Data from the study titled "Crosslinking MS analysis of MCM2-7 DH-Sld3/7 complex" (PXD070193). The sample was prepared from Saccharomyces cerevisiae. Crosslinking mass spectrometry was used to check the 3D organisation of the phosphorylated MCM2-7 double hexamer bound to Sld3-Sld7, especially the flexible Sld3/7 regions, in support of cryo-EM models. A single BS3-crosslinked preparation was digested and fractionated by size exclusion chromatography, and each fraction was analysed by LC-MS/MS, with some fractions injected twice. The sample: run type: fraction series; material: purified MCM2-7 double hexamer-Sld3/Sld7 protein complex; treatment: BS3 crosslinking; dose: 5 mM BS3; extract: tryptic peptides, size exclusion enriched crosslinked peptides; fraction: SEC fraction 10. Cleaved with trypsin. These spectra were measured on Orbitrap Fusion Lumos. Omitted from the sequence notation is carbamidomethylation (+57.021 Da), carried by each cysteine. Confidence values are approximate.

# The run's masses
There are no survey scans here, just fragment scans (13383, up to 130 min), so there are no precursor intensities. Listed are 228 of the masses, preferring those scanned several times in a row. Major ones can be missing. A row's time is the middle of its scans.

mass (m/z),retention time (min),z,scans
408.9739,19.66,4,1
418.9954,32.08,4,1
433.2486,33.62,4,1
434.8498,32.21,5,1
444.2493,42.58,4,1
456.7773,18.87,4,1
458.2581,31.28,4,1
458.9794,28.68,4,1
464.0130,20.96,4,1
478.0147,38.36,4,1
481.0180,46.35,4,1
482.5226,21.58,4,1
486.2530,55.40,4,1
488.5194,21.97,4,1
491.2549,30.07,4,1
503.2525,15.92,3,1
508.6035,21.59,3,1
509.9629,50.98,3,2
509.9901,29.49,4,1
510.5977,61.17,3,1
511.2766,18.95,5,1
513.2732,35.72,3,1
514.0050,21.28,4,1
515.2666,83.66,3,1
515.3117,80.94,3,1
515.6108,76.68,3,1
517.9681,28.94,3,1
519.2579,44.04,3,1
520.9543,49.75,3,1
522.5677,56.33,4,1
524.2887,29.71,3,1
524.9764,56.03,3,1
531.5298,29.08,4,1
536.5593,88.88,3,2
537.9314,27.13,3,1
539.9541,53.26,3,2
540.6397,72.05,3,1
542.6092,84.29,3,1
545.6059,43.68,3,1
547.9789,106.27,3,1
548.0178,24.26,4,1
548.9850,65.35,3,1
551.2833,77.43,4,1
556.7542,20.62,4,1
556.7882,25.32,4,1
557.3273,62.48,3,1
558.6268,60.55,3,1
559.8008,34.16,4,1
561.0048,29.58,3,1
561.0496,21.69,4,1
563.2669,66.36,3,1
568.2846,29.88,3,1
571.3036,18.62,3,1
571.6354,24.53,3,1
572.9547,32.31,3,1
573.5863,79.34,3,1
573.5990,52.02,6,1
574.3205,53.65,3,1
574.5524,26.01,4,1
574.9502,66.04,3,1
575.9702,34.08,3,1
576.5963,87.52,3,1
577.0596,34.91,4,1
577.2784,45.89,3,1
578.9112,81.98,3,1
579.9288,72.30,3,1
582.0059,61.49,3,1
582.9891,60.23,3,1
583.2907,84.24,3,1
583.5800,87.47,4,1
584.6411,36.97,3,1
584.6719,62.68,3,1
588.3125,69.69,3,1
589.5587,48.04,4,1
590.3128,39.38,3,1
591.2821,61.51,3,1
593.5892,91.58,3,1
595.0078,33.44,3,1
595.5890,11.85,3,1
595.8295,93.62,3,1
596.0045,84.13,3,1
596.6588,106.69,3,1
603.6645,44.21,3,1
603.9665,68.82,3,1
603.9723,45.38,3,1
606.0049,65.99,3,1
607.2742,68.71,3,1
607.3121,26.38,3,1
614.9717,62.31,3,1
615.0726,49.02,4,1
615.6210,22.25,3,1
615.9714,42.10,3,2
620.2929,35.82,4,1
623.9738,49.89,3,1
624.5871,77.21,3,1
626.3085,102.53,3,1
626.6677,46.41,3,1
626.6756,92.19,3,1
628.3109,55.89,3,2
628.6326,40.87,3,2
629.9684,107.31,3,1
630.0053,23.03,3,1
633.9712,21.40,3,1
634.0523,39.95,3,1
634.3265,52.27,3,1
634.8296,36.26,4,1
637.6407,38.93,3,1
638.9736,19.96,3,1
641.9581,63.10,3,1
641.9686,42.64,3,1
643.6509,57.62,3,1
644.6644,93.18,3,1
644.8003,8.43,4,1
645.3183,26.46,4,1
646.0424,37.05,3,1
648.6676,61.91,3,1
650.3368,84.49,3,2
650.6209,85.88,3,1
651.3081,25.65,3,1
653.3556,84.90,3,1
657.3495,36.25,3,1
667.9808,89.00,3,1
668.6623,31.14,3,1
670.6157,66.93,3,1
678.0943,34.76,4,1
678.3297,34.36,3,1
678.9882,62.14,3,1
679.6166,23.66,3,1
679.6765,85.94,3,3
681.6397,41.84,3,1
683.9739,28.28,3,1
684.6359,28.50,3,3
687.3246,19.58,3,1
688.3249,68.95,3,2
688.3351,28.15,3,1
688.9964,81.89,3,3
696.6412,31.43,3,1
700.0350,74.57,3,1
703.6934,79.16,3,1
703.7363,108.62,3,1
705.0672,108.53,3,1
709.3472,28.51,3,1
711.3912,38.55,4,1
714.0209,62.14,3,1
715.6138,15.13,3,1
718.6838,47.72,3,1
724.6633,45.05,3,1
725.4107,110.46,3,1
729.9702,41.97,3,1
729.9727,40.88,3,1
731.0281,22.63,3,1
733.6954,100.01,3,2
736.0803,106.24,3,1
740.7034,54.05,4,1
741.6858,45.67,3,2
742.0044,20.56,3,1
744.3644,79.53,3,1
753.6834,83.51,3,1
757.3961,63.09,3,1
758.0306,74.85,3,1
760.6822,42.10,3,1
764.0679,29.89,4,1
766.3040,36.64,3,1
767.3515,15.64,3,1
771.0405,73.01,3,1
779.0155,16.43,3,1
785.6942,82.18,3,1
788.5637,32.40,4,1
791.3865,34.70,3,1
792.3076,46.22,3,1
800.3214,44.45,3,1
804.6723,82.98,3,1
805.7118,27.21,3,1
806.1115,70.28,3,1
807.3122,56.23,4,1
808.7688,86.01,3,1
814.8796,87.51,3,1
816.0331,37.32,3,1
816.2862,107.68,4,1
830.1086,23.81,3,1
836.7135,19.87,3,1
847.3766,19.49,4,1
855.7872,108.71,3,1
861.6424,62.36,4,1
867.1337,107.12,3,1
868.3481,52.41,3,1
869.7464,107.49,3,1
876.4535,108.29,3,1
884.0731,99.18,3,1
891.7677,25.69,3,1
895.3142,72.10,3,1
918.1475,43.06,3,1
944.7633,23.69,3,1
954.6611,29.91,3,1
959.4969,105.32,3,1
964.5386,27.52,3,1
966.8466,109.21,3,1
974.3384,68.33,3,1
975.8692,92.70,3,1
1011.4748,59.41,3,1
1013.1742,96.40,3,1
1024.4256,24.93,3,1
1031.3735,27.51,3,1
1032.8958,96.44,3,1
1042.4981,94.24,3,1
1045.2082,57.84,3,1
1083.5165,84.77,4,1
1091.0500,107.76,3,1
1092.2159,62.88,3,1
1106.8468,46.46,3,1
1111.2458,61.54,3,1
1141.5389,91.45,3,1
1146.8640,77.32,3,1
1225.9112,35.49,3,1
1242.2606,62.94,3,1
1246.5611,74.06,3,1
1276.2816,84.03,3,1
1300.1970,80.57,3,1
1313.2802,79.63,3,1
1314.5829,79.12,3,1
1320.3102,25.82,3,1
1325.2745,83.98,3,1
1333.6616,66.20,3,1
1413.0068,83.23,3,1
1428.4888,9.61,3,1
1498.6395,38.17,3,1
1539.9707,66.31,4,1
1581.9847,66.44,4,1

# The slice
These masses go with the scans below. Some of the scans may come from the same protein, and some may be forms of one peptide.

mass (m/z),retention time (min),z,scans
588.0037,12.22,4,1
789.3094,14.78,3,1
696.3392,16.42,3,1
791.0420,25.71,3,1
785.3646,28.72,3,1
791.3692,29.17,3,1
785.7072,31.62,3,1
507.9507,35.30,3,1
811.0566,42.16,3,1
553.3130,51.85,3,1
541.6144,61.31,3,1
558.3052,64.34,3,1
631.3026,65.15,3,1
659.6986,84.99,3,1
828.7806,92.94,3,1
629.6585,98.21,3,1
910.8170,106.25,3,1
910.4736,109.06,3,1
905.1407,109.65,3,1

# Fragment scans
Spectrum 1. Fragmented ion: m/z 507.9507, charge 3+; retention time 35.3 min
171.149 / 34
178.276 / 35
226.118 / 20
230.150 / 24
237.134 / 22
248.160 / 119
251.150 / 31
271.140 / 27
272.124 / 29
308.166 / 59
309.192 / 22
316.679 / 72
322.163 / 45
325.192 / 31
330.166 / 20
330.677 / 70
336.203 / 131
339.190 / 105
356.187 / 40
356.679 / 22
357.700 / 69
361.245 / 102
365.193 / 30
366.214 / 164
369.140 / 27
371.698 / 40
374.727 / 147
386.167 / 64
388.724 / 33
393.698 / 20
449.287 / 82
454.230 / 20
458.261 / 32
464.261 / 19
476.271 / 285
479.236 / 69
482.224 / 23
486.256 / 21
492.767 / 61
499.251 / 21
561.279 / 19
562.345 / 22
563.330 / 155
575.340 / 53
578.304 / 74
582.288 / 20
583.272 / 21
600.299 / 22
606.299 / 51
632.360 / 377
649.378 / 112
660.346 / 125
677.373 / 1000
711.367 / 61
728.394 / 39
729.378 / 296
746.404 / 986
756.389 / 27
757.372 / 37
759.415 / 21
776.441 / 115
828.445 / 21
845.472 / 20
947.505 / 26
Assignment: VVHLNNVNGVDLTK
Est. probability: 99%
Competing matches: none
Fragment assignments: 677.373 (b6) | 746.404 (y7) | 632.360 (y6) | 729.378 (y7-NH3) | 476.271 (y4) | 563.330 (b5) | 336.203 (b3) | 660.346 (b6-NH3) | 248.160 (y2) | 776.441 (b7) | 649.378 (a6) | 339.190 (b6++) | 361.245 (y3) | 449.287 (b4) | 330.677 (b6-NH3++) | 479.236 (int. HLNN) | 386.167 (int. NGVD) | 575.340 (y5) | 728.394 (y7-H2O) | 171.149 (a2) | 388.724 (b7++) | 458.261 (y4-H2O) | 251.150 (int. HL) | 365.193 (y7-NH3++) | 272.124 (int. GVD) | 271.140 (int. VNG) | 947.505 (b9) | 230.150 (y2-H2O) | 237.134 (int. VH) | 759.415 (b7-NH3) | 828.445 (y8-NH3) | 845.472 (y8) | 330.166 (int. DLT) | 464.261 (int. VHLN)

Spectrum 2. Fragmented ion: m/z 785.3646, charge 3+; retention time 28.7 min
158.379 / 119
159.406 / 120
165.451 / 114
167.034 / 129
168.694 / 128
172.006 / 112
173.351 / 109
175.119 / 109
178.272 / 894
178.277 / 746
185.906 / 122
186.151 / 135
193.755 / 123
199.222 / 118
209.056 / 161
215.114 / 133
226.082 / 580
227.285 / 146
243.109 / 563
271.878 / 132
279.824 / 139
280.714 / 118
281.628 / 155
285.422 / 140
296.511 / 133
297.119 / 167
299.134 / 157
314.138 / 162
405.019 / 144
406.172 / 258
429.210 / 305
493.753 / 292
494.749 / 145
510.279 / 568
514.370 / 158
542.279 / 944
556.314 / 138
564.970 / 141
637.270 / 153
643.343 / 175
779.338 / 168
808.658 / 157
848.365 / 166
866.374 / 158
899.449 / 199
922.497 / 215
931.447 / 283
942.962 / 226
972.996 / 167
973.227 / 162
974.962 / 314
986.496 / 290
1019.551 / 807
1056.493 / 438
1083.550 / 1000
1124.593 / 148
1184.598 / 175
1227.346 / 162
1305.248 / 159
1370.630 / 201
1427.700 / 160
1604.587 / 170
Assignment: NQYSPNSHNQTPPM[+15.9949]VTIQN[-17.0265]GK
Est. probability: 25%
Competing matches: NQYSPNSHNQTPPM[+15.9949]VTIQ[-17.0265]NGK (prob. 10%)
Fragment assignments (top candidate): 1083.550 (y10) | 542.279 (y10++) | 1019.551 (y10-CH4SO) | 226.082 (b2-NH3) | 510.279 (y10-CH4SO++) | 243.109 (b2) | 1056.493 (y19++) | 974.962 (y18++) | 429.210 (y4) | 493.753 (y9++) | 986.496 (y9) | 931.447 (y17++) | 406.172 (b3) | 942.962 (y18-CH4SO++) | 922.497 (y9-CH4SO) | 899.449 (y17-CH4SO++) | 643.343 (y6) | 1184.598 (y11) | 299.134 (int. SPN) | 215.114 (a2)

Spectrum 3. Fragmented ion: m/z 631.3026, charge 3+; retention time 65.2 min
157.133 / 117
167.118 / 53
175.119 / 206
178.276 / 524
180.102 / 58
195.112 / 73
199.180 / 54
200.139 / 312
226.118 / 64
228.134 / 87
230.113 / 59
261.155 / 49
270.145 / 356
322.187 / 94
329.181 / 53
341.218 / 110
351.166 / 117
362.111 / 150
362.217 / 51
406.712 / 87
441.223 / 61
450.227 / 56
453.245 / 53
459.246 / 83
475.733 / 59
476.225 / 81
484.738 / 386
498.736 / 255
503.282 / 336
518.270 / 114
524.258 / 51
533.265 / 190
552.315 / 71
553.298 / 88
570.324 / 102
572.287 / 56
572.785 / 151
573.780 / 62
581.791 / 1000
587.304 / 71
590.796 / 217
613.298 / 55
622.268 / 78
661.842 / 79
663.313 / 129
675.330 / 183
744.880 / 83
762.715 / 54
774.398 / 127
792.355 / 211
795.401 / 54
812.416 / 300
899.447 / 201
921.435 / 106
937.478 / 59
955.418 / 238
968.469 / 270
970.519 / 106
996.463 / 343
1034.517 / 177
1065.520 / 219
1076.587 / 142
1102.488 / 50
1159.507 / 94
Assignment: QITQVYGFYEECLNK
Est. probability: 90%
Competing matches: none
Fragment assignments: 955.418 (y7) | 792.355 (y6) | 663.313 (y5) | 570.324 (b5) | 1159.507 (y9) | 553.298 (b5-NH3) | 552.315 (b5-H2O) | 937.478 (b8) | 453.245 (b4-H2O) | 1102.488 (y8) | 261.155 (y2)

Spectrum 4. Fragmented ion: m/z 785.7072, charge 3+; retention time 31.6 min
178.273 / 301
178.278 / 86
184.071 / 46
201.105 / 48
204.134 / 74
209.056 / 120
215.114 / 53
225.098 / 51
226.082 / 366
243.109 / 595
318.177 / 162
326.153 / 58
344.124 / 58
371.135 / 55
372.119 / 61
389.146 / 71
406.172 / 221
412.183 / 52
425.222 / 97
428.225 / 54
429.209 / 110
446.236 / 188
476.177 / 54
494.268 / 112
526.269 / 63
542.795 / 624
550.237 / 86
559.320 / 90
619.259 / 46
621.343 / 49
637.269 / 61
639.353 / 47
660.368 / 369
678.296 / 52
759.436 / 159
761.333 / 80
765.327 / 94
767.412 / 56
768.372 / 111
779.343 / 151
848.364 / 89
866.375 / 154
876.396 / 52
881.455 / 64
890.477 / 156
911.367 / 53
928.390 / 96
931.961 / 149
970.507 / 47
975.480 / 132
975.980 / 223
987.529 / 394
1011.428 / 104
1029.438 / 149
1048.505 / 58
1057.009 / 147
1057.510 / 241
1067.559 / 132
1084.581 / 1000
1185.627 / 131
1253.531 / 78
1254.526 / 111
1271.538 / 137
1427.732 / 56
Assignment: NQYSPNSHNQTPPMVTIQNGK
Est. probability: 99%
Competing matches: none
Fragment assignments: 1084.581 (y10) | 542.795 (y10++) | 243.109 (b2) | 987.529 (y9) | 660.368 (y6) | 226.082 (b2-NH3) | 1057.510 (y19++ isotope) | 975.980 (y18++ isotope) | 406.172 (b3) | 446.236 (y4) | 318.177 (y3) | 759.436 (y7) | 890.477 (y8) | 931.961 (y17++) | 1057.009 (y19++) | 1271.538 (b11) | 1067.559 (y10-NH3) | 975.480 (y18++) | 1185.627 (y11) | 494.268 (y9++) | 1254.526 (b11-H2O isotope) | 429.209 (y4-NH3) | 425.222 (int. PPMV) | 928.390 (b8) | 559.320 (y5) | 550.237 (int. PNSHN) | 1253.531 (b11-H2O) | 204.134 (y2) | 389.146 (b3-NH3) | 526.269 (int. PPMVT) | 326.153 (int. PPM) | 1048.505 (y19-NH3++) | 1427.732 (y13) | 476.177 (b4-NH3) | 428.225 (y4-H2O) | 215.114 (a2) | 911.367 (b8-NH3) | 678.296 (int. PNSHNQ) | 225.098 (b2-H2O) | 970.507 (y9-NH3) | 639.353 (int. PPMVTI)

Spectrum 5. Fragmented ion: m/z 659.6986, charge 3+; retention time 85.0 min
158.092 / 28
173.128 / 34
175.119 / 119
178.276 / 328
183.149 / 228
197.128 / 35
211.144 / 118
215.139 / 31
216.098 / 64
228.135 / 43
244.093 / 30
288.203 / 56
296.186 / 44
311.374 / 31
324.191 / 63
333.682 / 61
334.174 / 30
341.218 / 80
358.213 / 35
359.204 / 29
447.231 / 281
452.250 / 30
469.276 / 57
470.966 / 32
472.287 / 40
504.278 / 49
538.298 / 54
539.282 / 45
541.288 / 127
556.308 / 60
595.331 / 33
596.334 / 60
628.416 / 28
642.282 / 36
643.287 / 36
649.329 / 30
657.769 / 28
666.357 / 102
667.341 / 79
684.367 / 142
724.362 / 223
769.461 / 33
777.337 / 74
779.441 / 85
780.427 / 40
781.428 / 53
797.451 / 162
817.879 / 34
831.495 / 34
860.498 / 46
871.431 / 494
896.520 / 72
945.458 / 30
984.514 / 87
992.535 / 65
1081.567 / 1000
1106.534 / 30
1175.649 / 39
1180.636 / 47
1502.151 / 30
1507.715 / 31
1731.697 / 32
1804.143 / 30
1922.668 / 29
Assignment: QLVQSQIVPIFGYSELR
Est. probability: 99%
Competing matches: none
Fragment assignments: 1081.567 (y9) | 871.431 (y7) | 183.149 (int. PI-CO) | 724.362 (y6) | 797.451 (b7) | 684.367 (b6) | 541.288 (y9++) | 175.119 (y1) | 211.144 (int. PI) | 666.357 (b6-H2O) | 984.514 (y8) | 779.441 (b7-H2O) | 341.218 (b3) | 667.341 (y5) | 896.520 (b8) | 216.098 (int. QS) | 324.191 (b3-NH3) | 556.308 (b5) | 469.276 (b4) | 288.203 (y2) | 538.298 (b5-H2O) | 504.278 (y4) | 1180.636 (y10) | 539.282 (b5-NH3) | 228.135 (int. VQ) | 780.427 (b7-NH3) | 358.213 (int. PIF) | 197.128 (int. VP) | 769.461 (a7) | 452.250 (b4-NH3) | 334.174 (y5++) | 649.329 (y5-H2O) | 158.092 (y1-NH3)

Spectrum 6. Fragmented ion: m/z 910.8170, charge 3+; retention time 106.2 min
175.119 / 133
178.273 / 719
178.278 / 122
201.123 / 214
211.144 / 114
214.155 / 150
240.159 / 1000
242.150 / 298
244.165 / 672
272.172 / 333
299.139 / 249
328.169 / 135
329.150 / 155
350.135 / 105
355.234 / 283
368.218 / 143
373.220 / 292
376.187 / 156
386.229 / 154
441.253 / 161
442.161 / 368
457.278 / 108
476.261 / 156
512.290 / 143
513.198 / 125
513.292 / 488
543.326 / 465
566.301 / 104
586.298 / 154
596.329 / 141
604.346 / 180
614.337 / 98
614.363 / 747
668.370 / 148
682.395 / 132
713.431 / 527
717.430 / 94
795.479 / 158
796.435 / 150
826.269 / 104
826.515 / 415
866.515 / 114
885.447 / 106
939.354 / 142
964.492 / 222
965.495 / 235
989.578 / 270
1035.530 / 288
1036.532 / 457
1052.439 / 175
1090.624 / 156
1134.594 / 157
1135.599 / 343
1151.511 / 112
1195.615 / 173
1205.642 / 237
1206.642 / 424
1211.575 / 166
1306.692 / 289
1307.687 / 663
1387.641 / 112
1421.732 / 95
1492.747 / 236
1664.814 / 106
Assignment: QLLPMVLASIDENTDTYLVAGLTPR
Est. probability: 99%
Competing matches: none
Fragment assignments: 614.363 (y6) | 713.431 (y7) | 543.326 (y5) | 826.515 (y8) | 272.172 (y2) | 242.150 (b2) | 373.220 (y3) | 1306.692 (y12) | 355.234 (b3) | 989.578 (y9) | 1205.642 (y11) | 441.253 (int. LPMV) | 795.479 (b7) | 1090.624 (y10) | 214.155 (a2) | 512.290 (int. PMVLA) | 328.169 (int. PMV) | 175.119 (y1) | 682.395 (b6) | 866.515 (b8) | 1664.814 (y15) | 566.301 (b5-NH3)

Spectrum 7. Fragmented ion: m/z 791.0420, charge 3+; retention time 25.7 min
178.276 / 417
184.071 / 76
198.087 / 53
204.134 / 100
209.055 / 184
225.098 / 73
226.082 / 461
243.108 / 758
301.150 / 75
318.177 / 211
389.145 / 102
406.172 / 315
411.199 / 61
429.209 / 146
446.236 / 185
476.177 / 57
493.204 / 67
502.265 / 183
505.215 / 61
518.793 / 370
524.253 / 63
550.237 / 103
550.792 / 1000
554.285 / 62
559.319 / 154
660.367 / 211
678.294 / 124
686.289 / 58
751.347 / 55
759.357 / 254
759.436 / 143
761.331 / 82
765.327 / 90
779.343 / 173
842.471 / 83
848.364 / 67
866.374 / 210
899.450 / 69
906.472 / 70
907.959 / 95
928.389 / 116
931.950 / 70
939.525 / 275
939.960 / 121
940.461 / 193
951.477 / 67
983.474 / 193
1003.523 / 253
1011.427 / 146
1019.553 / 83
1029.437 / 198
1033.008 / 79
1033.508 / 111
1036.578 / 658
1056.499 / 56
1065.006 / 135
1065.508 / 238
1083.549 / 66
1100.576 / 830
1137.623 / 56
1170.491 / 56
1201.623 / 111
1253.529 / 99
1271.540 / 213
Relative to scan 4, this peptide measures about 16.00 Da heavier. Shared peaks include that scan's b8, b11, y2, y3, y4, y5, y6 and y7. Moved by the same mass, divided by the ion's charge: scan 4's y8 to 906.472, y9 to 1003.523, y9++ to 502.265, y10 to 1100.576, y10++ to 550.792.
Assignment: NQYSPNSHNQTPPM[+15.9949]VTIQNGK
Est. probability: 99%
Competing matches: none
Fragment assignments: 550.792 (y10++) | 1100.576 (y10) | 243.108 (b2) | 1036.578 (y10-CH4SO) | 226.082 (b2-NH3) | 518.793 (y10-CH4SO++) | 406.172 (b3) | 939.525 (y9-CH4SO) | 1003.523 (y9) | 1065.508 (y19++ isotope) | 1271.540 (b11) | 660.367 (y6) | 318.177 (y3) | 940.461 (y17++ isotope) | 983.474 (y18++) | 446.236 (y4) | 502.265 (y9++) | 559.319 (y5) | 429.209 (y4-NH3) | 759.436 (y7) | 1065.006 (y19++) | 678.294 (int. PNSHNQ) | 939.960 (y17++) | 928.389 (b8) | 1201.623 (y11) | 1033.508 (y19-CH4SO++ isotope) | 550.237 (int. PNSHN) | 389.145 (b3-NH3) | 204.134 (y2) | 1253.529 (b11-H2O) | 907.959 (y17-CH4SO++) | 842.471 (y8-CH4SO) | 1033.008 (y19-CH4SO++) | 301.150 (y3-NH3) | 225.098 (b2-H2O) | 906.472 (y8) | 493.204 (b4) | 951.477 (y18-CH4SO++) | 1083.549 (y10-NH3) | 686.289 (b6-H2O) | 476.177 (b4-NH3) | 1056.499 (y19-NH3++) | 1137.623 (y11-CH4SO) | 1170.491 (b10)

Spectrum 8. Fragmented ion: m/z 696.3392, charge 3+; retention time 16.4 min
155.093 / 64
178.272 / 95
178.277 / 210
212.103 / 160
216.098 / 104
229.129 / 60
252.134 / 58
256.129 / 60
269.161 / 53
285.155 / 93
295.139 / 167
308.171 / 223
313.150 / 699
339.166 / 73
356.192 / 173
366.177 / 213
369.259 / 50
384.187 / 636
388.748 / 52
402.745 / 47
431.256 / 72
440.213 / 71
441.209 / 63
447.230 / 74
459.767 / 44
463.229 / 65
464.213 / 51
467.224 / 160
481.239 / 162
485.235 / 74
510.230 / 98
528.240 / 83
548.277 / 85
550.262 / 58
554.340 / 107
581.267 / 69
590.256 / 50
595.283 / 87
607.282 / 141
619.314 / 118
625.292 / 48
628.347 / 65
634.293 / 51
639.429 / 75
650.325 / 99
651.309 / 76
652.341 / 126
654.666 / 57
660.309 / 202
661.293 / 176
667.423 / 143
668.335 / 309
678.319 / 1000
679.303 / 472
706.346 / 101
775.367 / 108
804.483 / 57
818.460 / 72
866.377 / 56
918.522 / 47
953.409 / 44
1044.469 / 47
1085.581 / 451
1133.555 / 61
Assignment: no confident match

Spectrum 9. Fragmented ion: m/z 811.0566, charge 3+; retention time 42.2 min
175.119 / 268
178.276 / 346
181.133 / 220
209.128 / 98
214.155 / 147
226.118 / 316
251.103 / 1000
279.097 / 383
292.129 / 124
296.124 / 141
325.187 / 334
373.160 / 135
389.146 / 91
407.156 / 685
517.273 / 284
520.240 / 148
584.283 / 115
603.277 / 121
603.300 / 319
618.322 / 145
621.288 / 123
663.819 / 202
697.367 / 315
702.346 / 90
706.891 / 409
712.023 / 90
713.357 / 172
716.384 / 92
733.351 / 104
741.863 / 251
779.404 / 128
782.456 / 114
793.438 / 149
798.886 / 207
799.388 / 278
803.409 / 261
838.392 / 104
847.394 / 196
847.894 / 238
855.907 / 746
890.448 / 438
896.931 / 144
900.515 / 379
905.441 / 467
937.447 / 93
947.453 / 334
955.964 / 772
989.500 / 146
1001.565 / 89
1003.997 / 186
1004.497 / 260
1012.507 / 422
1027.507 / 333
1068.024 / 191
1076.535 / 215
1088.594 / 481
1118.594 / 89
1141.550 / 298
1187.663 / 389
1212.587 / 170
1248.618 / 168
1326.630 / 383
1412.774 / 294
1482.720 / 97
Assignment: DYQLTVNNGVNANHSSIGSFHR as its M+1 isotope
Est. probability: 99%
Competing matches: none
Fragment assignments: 251.103 (a2) | 955.964 (y18++) | 855.907 (y16++) | 407.156 (b3) | 905.441 (y17++) | 890.448 (y8) | 1012.507 (y19++) | 279.097 (b2) | 1326.630 (y12) | 947.453 (y18-NH3++) | 1027.507 (y9) | 603.300 (y5) | 1141.550 (y10) | 799.388 (y15++ isotope) | 175.119 (y1) | 803.409 (y7) | 1004.497 (y19-NH3++ isotope) | 741.863 (y14++) | 847.894 (y16-NH3++ isotope) | 1076.535 (y20++) | 798.886 (y15++) | 663.819 (y12++) | 847.394 (y16-NH3++) | 1068.024 (y20-NH3++) | 1003.997 (y19-NH3++) | 713.357 (y13++) | 1212.587 (y11) | 520.240 (b4) | 896.931 (y17-NH3++) | 292.129 (int. YQ) | 621.288 (b5) | 603.277 (b5-H2O) | 733.351 (y14-NH3++) | 1482.720 (y14) | 716.384 (y6) | 389.146 (b3-H2O) | 702.346 (b6-H2O)

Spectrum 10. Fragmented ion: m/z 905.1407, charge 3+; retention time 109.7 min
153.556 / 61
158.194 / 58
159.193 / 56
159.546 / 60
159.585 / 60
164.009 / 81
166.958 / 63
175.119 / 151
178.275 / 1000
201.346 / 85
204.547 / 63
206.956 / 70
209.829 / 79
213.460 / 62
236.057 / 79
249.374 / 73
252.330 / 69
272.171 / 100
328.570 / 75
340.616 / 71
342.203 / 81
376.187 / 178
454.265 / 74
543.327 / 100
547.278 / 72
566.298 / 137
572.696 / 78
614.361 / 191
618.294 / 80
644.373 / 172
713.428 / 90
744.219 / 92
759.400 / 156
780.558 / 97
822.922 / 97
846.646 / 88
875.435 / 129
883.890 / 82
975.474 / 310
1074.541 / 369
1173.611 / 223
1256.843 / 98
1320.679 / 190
Against scan 6, this peptide measures about 17.03 Da lighter. Shared peaks include scan 6's y1, y2, y5, y6 and y7.
Assignment: [-17.0265]-QLLPMVLASIDENTDTYLVAGLTPR
Est. probability: 90%
Competing matches: none
Fragment assignments: 614.361 (y6) | 175.119 (y1) | 566.298 (b5) | 272.171 (y2) | 543.327 (y5) | 713.428 (y7)

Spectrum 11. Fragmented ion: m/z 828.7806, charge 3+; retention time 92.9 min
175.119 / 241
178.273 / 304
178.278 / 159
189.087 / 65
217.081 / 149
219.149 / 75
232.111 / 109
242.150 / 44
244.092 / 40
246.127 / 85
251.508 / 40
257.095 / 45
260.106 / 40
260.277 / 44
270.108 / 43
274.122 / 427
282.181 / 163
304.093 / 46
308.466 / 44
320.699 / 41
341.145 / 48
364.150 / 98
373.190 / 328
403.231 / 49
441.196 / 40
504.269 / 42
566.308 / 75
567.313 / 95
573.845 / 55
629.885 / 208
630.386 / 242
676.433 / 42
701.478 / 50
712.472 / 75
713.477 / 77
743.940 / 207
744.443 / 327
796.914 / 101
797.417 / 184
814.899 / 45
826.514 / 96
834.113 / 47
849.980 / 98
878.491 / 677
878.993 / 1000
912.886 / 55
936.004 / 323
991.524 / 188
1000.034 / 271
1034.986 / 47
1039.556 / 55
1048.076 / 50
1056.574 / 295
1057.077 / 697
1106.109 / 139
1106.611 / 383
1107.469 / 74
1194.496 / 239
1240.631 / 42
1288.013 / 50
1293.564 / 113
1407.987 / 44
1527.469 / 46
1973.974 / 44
Assignment: LCVLQDGPDLDLYRNPLTLLR
Est. probability: 99%
Competing matches: none
Fragment assignments: 878.993 (y15++ isotope) | 1057.077 (y18++ isotope) | 878.491 (y15++) | 274.122 (b2) | 373.190 (b3) | 744.443 (y12++ isotope) | 936.004 (y16++) | 1056.574 (y18++) | 1000.034 (y17++) | 630.386 (y10++ isotope) | 175.119 (y1) | 629.885 (y10++) | 743.940 (y12++) | 991.524 (y17-NH3++) | 1106.109 (y19++) | 849.980 (y14++) | 826.514 (y7) | 246.127 (a2) | 712.472 (y6) | 270.108 (int. DGP) | 441.196 (int. PDLD)

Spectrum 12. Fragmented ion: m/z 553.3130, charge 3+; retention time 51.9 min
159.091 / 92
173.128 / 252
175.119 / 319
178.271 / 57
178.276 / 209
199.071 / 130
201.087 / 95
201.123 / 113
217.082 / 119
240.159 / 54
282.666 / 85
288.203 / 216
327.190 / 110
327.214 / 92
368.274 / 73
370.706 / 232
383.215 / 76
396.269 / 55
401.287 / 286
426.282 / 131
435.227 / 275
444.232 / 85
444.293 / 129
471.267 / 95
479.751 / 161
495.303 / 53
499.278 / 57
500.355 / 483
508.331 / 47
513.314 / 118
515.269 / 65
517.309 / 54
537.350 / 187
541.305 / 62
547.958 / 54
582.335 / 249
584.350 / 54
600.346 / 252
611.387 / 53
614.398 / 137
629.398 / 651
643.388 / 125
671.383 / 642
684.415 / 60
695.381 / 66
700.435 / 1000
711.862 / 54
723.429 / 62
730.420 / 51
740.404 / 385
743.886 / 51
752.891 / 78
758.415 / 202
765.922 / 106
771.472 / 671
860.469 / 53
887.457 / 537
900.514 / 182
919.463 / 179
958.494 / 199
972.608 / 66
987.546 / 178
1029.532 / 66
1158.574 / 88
Assignment: RAVVSSASEAAEVLLR
Est. probability: 99%
Competing matches: none
Fragment assignments: 700.435 (y6) | 771.472 (y7) | 629.398 (y5) | 671.383 (b7) | 887.457 (b9) | 500.355 (y4) | 740.404 (b8-H2O) | 175.119 (y1) | 401.287 (y3) | 435.227 (b9-H2O++) | 600.346 (b6) | 582.335 (b6-H2O) | 370.706 (b8-H2O++) | 288.203 (y2) | 758.415 (b8) | 958.494 (b10) | 900.514 (y8) | 987.546 (y9) | 479.751 (b10++) | 426.282 (b4) | 199.071 (int. SE-H2O) | 643.388 (a7) | 217.082 (int. SE) | 513.314 (b5) | 327.190 (b7-H2O++) | 201.087 (int. EA) | 327.214 (b3) | 1158.574 (b12) | 444.232 (b9++) | 1029.532 (b11) | 515.269 (b11++) | 495.303 (b5-H2O) | 611.387 (y5-H2O) | 730.420 (a8)

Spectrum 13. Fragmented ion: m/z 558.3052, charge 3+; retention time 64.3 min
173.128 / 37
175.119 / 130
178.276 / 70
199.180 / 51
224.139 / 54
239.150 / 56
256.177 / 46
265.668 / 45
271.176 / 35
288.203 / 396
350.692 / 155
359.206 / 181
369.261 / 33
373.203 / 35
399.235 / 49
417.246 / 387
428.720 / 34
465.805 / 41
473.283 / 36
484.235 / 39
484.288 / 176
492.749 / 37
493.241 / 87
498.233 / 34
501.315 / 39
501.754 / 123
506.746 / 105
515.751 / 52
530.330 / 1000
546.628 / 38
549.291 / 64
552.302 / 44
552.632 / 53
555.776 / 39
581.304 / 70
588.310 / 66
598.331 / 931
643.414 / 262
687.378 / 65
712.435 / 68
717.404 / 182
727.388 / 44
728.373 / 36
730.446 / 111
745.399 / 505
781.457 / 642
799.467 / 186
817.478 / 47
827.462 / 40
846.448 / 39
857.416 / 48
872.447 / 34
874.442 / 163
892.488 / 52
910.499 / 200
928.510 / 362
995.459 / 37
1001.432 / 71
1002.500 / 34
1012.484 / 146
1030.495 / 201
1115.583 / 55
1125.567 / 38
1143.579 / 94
Assignment: VRIDNFES[-18.0106]SIIEIR
Est. probability: 75%
Competing matches: VRIDNFESS[-18.0106]IIEIR (prob. 10%)
Fragment assignments (top candidate): 530.330 (y4) | 598.331 (b5) | 781.457 (y7-H2O) | 745.399 (b6) | 288.203 (y2) | 417.246 (y3) | 928.510 (y8) | 643.414 (y5) | 1030.495 (b9) | 910.499 (y8-H2O) | 799.467 (y7) | 717.404 (a6) | 484.288 (b4) | 874.442 (b7) | 1012.484 (b9-H2O) | 175.119 (y1) | 730.446 (y6) | 506.746 (b9-H2O++) | 1143.579 (b10) | 581.304 (b5-NH3) | 712.435 (y6-H2O) | 239.150 (b2-NH3) | 1115.583 (a10) | 552.632 (parent-NH3+++) | 515.751 (b9++) | 399.235 (y3-H2O) | 857.416 (b7-NH3) | 256.177 (b2) | 265.668 (y4++) | 727.388 (b6-H2O) | 552.302 (parent-H2O+++) | 846.448 (a7) | 1125.567 (b10-H2O) | 728.373 (b6-NH3) | 271.176 (y2-NH3) | 373.203 (b6++) | 428.720 (b7-H2O++) | 1002.500 (a9) | 369.261 (b3)

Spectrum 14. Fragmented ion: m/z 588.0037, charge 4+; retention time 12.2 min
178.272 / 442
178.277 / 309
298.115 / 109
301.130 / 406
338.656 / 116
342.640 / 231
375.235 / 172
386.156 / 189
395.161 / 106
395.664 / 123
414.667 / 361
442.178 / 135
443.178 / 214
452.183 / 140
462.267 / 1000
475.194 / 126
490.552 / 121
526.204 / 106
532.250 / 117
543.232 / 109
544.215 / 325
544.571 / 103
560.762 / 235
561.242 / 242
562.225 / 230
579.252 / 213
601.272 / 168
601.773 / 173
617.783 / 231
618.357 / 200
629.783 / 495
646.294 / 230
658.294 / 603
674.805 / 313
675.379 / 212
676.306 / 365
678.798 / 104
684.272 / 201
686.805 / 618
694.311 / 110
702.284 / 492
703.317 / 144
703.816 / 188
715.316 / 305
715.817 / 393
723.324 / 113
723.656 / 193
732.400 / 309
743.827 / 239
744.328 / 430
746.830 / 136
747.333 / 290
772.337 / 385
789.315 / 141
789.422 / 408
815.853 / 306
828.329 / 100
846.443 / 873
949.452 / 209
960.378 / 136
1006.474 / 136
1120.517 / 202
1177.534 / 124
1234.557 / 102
Assignment: HYSSSRS[+79.9663]GGGGGGGGCGGGGGVSSLR as its M+2 isotope
Est. probability: 60%
Competing matches: HYSSS[+79.9663]RSGGGGGGGGCGGGGGVSSLR as its M+2 isotope (prob. 20%); HYS[+79.9663]SSRSGGGGGGGGCGGGGGVSSLR as its M+2 isotope (prob. 5%); HYSS[+79.9663]SRSGGGGGGGGCGGGGGVSSLR as its M+2 isotope (prob. 5%)
Fragment assignments (top candidate): 462.267 (y4) | 846.443 (y10) | 702.284 (b16-H3PO4++) | 789.422 (y9) | 301.130 (b2) | 544.215 (b5-H2O) | 674.805 (y17++) | 732.400 (y8) | 560.762 (y13++) | 617.783 (y15++) | 562.225 (b5) | 646.294 (y16++) | 675.379 (y7) | 1120.517 (y13) | 618.357 (y6) | 703.816 (y18++ isotope) | 375.235 (y3) | 703.317 (y18++) | 1006.474 (y11) | 475.194 (b4) | 1177.534 (y14) | 532.250 (y12++) | 694.311 (y18-H2O++) | 1234.557 (y15)

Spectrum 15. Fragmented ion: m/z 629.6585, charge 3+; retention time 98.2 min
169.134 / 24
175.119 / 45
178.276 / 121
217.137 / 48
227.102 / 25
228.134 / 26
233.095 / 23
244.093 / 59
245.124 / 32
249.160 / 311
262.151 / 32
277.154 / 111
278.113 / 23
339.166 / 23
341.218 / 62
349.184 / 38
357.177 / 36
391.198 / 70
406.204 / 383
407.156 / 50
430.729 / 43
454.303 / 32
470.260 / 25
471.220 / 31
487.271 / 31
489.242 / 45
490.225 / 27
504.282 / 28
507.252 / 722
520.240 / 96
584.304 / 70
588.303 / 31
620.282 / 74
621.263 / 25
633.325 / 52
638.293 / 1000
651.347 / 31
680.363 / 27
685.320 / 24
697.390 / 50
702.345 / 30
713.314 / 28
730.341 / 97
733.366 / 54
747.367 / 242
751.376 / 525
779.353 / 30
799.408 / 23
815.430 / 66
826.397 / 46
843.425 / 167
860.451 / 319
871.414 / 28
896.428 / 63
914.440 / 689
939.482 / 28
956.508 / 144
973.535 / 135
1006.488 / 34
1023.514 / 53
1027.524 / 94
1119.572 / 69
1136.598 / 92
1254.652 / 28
Assignment: IYNELNLLYIMTGSSR
Est. probability: 99%
Competing matches: none
Fragment assignments: 638.293 (y6) | 507.252 (y5) | 914.440 (y8) | 751.376 (y7) | 406.204 (y4) | 860.451 (b7) | 249.160 (a2) | 747.367 (b6) | 843.425 (b7-NH3) | 956.508 (b8-NH3) | 973.535 (b8) | 277.154 (b2) | 730.341 (b6-NH3) | 520.240 (b4) | 1027.524 (y9) | 1136.598 (b9) | 620.282 (y6-H2O) | 391.198 (b3) | 1119.572 (b9-NH3) | 896.428 (y8-H2O) | 341.218 (int. LNL) | 244.093 (int. NE) | 733.366 (y7-H2O) | 633.325 (b5) | 407.156 (int. YNE) | 175.119 (y1) | 489.242 (y5-H2O) | 349.184 (y3) | 357.177 (int. NEL) | 262.151 (y2) | 454.303 (int. LNLL) | 245.124 (y2-NH3) | 471.220 (int. NELN) | 504.282 (int. NLLY) | 1254.652 (y11) | 490.225 (y5-NH3) | 228.134 (int. LN) | 621.263 (y6-NH3) | 470.260 (int. ELNL) | 278.113 (int. YN) | 233.095 (int. MT) | 339.166 (int. NEL-H2O)

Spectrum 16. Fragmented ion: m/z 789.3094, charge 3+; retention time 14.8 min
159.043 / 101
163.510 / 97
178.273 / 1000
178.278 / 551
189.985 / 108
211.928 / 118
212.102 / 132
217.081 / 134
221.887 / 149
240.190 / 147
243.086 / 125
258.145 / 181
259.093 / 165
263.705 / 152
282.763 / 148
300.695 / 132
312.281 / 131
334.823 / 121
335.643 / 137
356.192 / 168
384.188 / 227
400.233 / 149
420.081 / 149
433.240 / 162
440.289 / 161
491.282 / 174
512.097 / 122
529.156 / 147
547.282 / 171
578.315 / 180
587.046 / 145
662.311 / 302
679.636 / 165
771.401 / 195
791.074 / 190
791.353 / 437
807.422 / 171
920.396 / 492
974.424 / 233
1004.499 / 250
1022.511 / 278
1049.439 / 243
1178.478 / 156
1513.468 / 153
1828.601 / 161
Assignment: INNDNNDDTDGEEEEDNSAQK
Est. probability: 90%
Competing matches: none
Fragment assignments: 920.396 (y8) | 791.353 (y7) | 662.311 (y6) | 1049.439 (y9) | 258.145 (y2-NH3) | 547.282 (y5) | 433.240 (y4) | 1178.478 (y10)

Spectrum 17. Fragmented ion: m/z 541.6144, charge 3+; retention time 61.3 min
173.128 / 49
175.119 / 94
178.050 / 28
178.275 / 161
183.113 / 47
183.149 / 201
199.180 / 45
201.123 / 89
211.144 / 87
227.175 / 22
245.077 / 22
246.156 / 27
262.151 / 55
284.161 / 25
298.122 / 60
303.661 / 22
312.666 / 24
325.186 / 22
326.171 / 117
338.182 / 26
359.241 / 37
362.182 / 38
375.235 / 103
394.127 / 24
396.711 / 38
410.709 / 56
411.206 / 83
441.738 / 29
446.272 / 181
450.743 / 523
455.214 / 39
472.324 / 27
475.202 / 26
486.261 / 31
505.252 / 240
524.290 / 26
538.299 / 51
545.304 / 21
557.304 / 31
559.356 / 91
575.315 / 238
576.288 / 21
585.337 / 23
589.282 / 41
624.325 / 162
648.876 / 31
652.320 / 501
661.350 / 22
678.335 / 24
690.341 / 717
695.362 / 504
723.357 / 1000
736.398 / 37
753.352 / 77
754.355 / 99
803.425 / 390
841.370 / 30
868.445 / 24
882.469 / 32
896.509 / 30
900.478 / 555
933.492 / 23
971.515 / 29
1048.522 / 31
Assignment: RFGSGFAPLDEALSR
Est. probability: 99%
Competing matches: none
Fragment assignments: 723.357 (b7) | 690.341 (y6) | 900.478 (y8) | 450.743 (y8++) | 695.362 (a7) | 652.320 (b6) | 803.425 (y7) | 505.252 (b5) | 575.315 (y5) | 183.149 (int. PL-CO) | 446.272 (y4) | 624.325 (a6) | 326.171 (int. PLD) | 375.235 (y3) | 175.119 (y1) | 201.123 (int. LS) | 211.144 (int. PL) | 410.709 (b8++) | 262.151 (y2) | 173.128 (int. LS-CO) | 183.113 (int. LS-H2O) | 589.282 (b11++) | 455.214 (int. PLDE) | 362.182 (b7++) | 882.469 (y8-H2O) | 1048.522 (b10) | 486.261 (y9++) | 557.304 (y5-H2O) | 441.738 (y8-H2O++) | 971.515 (y9) | 933.492 (b9) | 245.077 (int. DE)

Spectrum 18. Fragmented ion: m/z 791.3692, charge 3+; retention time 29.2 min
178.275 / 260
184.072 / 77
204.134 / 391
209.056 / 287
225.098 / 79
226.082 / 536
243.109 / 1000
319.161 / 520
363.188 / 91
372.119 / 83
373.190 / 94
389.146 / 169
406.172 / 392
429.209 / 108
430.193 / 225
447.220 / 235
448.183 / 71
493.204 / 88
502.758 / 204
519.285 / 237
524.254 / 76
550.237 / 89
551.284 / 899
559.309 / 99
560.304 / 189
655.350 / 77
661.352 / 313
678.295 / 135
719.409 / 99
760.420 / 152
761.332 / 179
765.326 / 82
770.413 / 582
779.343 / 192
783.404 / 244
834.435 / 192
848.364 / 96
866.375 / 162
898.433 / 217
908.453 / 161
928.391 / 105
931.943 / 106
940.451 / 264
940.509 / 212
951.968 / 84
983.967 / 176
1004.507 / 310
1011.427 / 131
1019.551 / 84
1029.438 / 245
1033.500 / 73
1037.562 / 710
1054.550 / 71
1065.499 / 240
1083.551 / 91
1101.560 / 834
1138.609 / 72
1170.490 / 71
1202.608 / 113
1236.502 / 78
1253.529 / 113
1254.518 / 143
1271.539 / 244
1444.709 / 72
Against scan 7, the neutral mass is about 0.98 Da heavier. The peaks in common include scan 7's b2, b3, b4, b8, b10, b11 and y2. Moved by the same mass: scan 7's y3 to 319.161, y4 to 447.220, y5 to 560.304, y6 to 661.352, y7 to 760.420.
Assignment: NQYSPNSHNQTPPM[+15.9949]VTIQN[+0.9840]GK
Est. probability: 95%
Competing matches: none
Fragment assignments: 243.109 (b2) | 551.284 (y10++) | 1101.560 (y10) | 1037.562 (y10-CH4SO) | 226.082 (b2-NH3) | 319.161 (y3) | 406.172 (b3) | 204.134 (y2) | 661.352 (y6) | 1004.507 (y9) | 940.451 (y17++) | 1271.539 (b11) | 1065.499 (y19++) | 519.285 (y10-CH4SO++) | 447.220 (y4) | 430.193 (y4-NH3) | 940.509 (y9-CH4SO) | 502.758 (y9++) | 560.304 (y5) | 983.967 (y18++) | 389.146 (b3-NH3) | 908.453 (y17-CH4SO++) | 760.420 (y7) | 1254.518 (b11-NH3) | 678.295 (int. PNSHNQ) | 1202.608 (y11) | 1253.529 (b11-H2O) | 429.209 (y4-H2O) | 931.943 (y17-NH3++) | 928.391 (b8) | 1083.551 (y10-H2O) | 550.237 (int. PNSHN) | 493.204 (b4) | 951.968 (y18-CH4SO++) | 225.098 (b2-H2O) | 655.350 (int. PPM[+15.9949]VTI) | 1033.500 (y19-CH4SO++) | 1444.709 (y13) | 1138.609 (y11-CH4SO) | 1170.490 (b10)

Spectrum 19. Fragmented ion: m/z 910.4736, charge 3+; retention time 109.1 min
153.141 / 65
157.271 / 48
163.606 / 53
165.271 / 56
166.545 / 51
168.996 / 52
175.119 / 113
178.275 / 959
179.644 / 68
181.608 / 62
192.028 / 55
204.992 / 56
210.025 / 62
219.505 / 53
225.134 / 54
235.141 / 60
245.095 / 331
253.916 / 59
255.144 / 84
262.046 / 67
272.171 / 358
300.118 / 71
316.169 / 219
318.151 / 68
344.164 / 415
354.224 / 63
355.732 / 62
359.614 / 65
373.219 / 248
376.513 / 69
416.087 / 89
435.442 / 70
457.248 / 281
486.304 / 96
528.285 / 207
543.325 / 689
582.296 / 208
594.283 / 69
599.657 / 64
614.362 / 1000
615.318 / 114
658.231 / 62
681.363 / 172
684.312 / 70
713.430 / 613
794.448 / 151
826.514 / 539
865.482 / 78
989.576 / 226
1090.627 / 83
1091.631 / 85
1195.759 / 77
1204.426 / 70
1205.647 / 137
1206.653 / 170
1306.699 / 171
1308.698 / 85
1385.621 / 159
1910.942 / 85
Compared with scan 10, the neutral mass is about 16.00 Da heavier. Recurring here: that scan's y1, y2, y5, y6 and y7. Moved by the same mass: that scan's b5 to 582.296.
Assignment: [-17.0265]-QLLPM[+15.9949]VLASIDENTDTYLVAGLTPR
Est. probability: 99%
Competing matches: none
Fragment assignments: 614.362 (y6) | 543.325 (y5) | 713.430 (y7) | 826.514 (y8) | 344.164 (int. PM[+15.9949]V) | 272.171 (y2) | 245.095 (int. PM[+15.9949]) | 457.248 (int. LPM[+15.9949]V) | 373.219 (y3) | 989.576 (y9) | 582.296 (b5) | 528.285 (int. PM[+15.9949]VLA) | 681.363 (b6) | 1306.699 (y12) | 1206.653 (y11 isotope) | 794.448 (b7) | 1205.647 (y11) | 615.318 (int. PM[+15.9949]VLAS) | 175.119 (y1) | 486.304 (y4) | 1091.631 (y10 isotope) | 255.144 (y2-NH3) | 1090.627 (y10) | 865.482 (b8) | 235.141 (y4-NH3++)

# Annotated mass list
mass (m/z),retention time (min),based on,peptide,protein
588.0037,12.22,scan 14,HYSSSRS[+79.9663]GGGGGGGGCGGGGGVSSLR as its M+2 isotope (site uncertain),-
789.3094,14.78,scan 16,INNDNNDDTDGEEEEDNSAQK,CDC45
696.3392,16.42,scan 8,unassigned,-
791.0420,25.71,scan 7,NQYSPNSHNQTPPM[+15.9949]VTIQNGK,CDC7
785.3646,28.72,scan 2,NQYSPNSHNQTPPM[+15.9949]VTIQN[-17.0265]GK (only a guess),"CDC7, if the peptide is right"
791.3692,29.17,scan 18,NQYSPNSHNQTPPM[+15.9949]VTIQN[+0.9840]GK,CDC7
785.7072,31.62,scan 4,NQYSPNSHNQTPPMVTIQNGK,CDC7
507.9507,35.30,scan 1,VVHLNNVNGVDLTK,CDC7
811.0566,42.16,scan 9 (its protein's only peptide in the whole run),DYQLTVNNGVNANHSSIGSFHR as its M+1 isotope,GAL10 (rests on one peptide)
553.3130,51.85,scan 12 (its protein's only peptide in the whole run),RAVVSSASEAAEVLLR,CCT2 (rests on one peptide)
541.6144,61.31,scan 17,RFGSGFAPLDEALSR,HIS3
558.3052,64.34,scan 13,VRIDNFES[-18.0106]SIIEIR (site uncertain),CDC45
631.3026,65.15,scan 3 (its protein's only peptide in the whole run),QITQVYGFYEECLNK,SIT4 (rests on one peptide)
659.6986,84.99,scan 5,QLVQSQIVPIFGYSELR,CDC45
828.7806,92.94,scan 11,LCVLQDGPDLDLYRNPLTLLR,CDC45
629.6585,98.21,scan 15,IYNELNLLYIMTGSSR,CDC7
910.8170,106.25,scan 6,QLLPMVLASIDENTDTYLVAGLTPR,CDC45
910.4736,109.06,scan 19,[-17.0265]-QLLPM[+15.9949]VLASIDENTDTYLVAGLTPR,CDC45
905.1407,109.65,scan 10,[-17.0265]-QLLPMVLASIDENTDTYLVAGLTPR,CDC45

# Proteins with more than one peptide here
- Scans 1, 4, 7, 15 and 18: 3 peptides of Cell division control protein 7 (CDC7, P06243). These scans cover residues 87-102 and 229-263 of its 507 residues. Scan 2 may belong here too.
- Scans 5, 6, 10, 11, 13, 16 and 19: 5 peptides of Cell division control protein 45 (CDC45, Q08032). These scans cover residues 52-68, 445-465, 527-547, 563-587 and 620-633 of its 650 residues.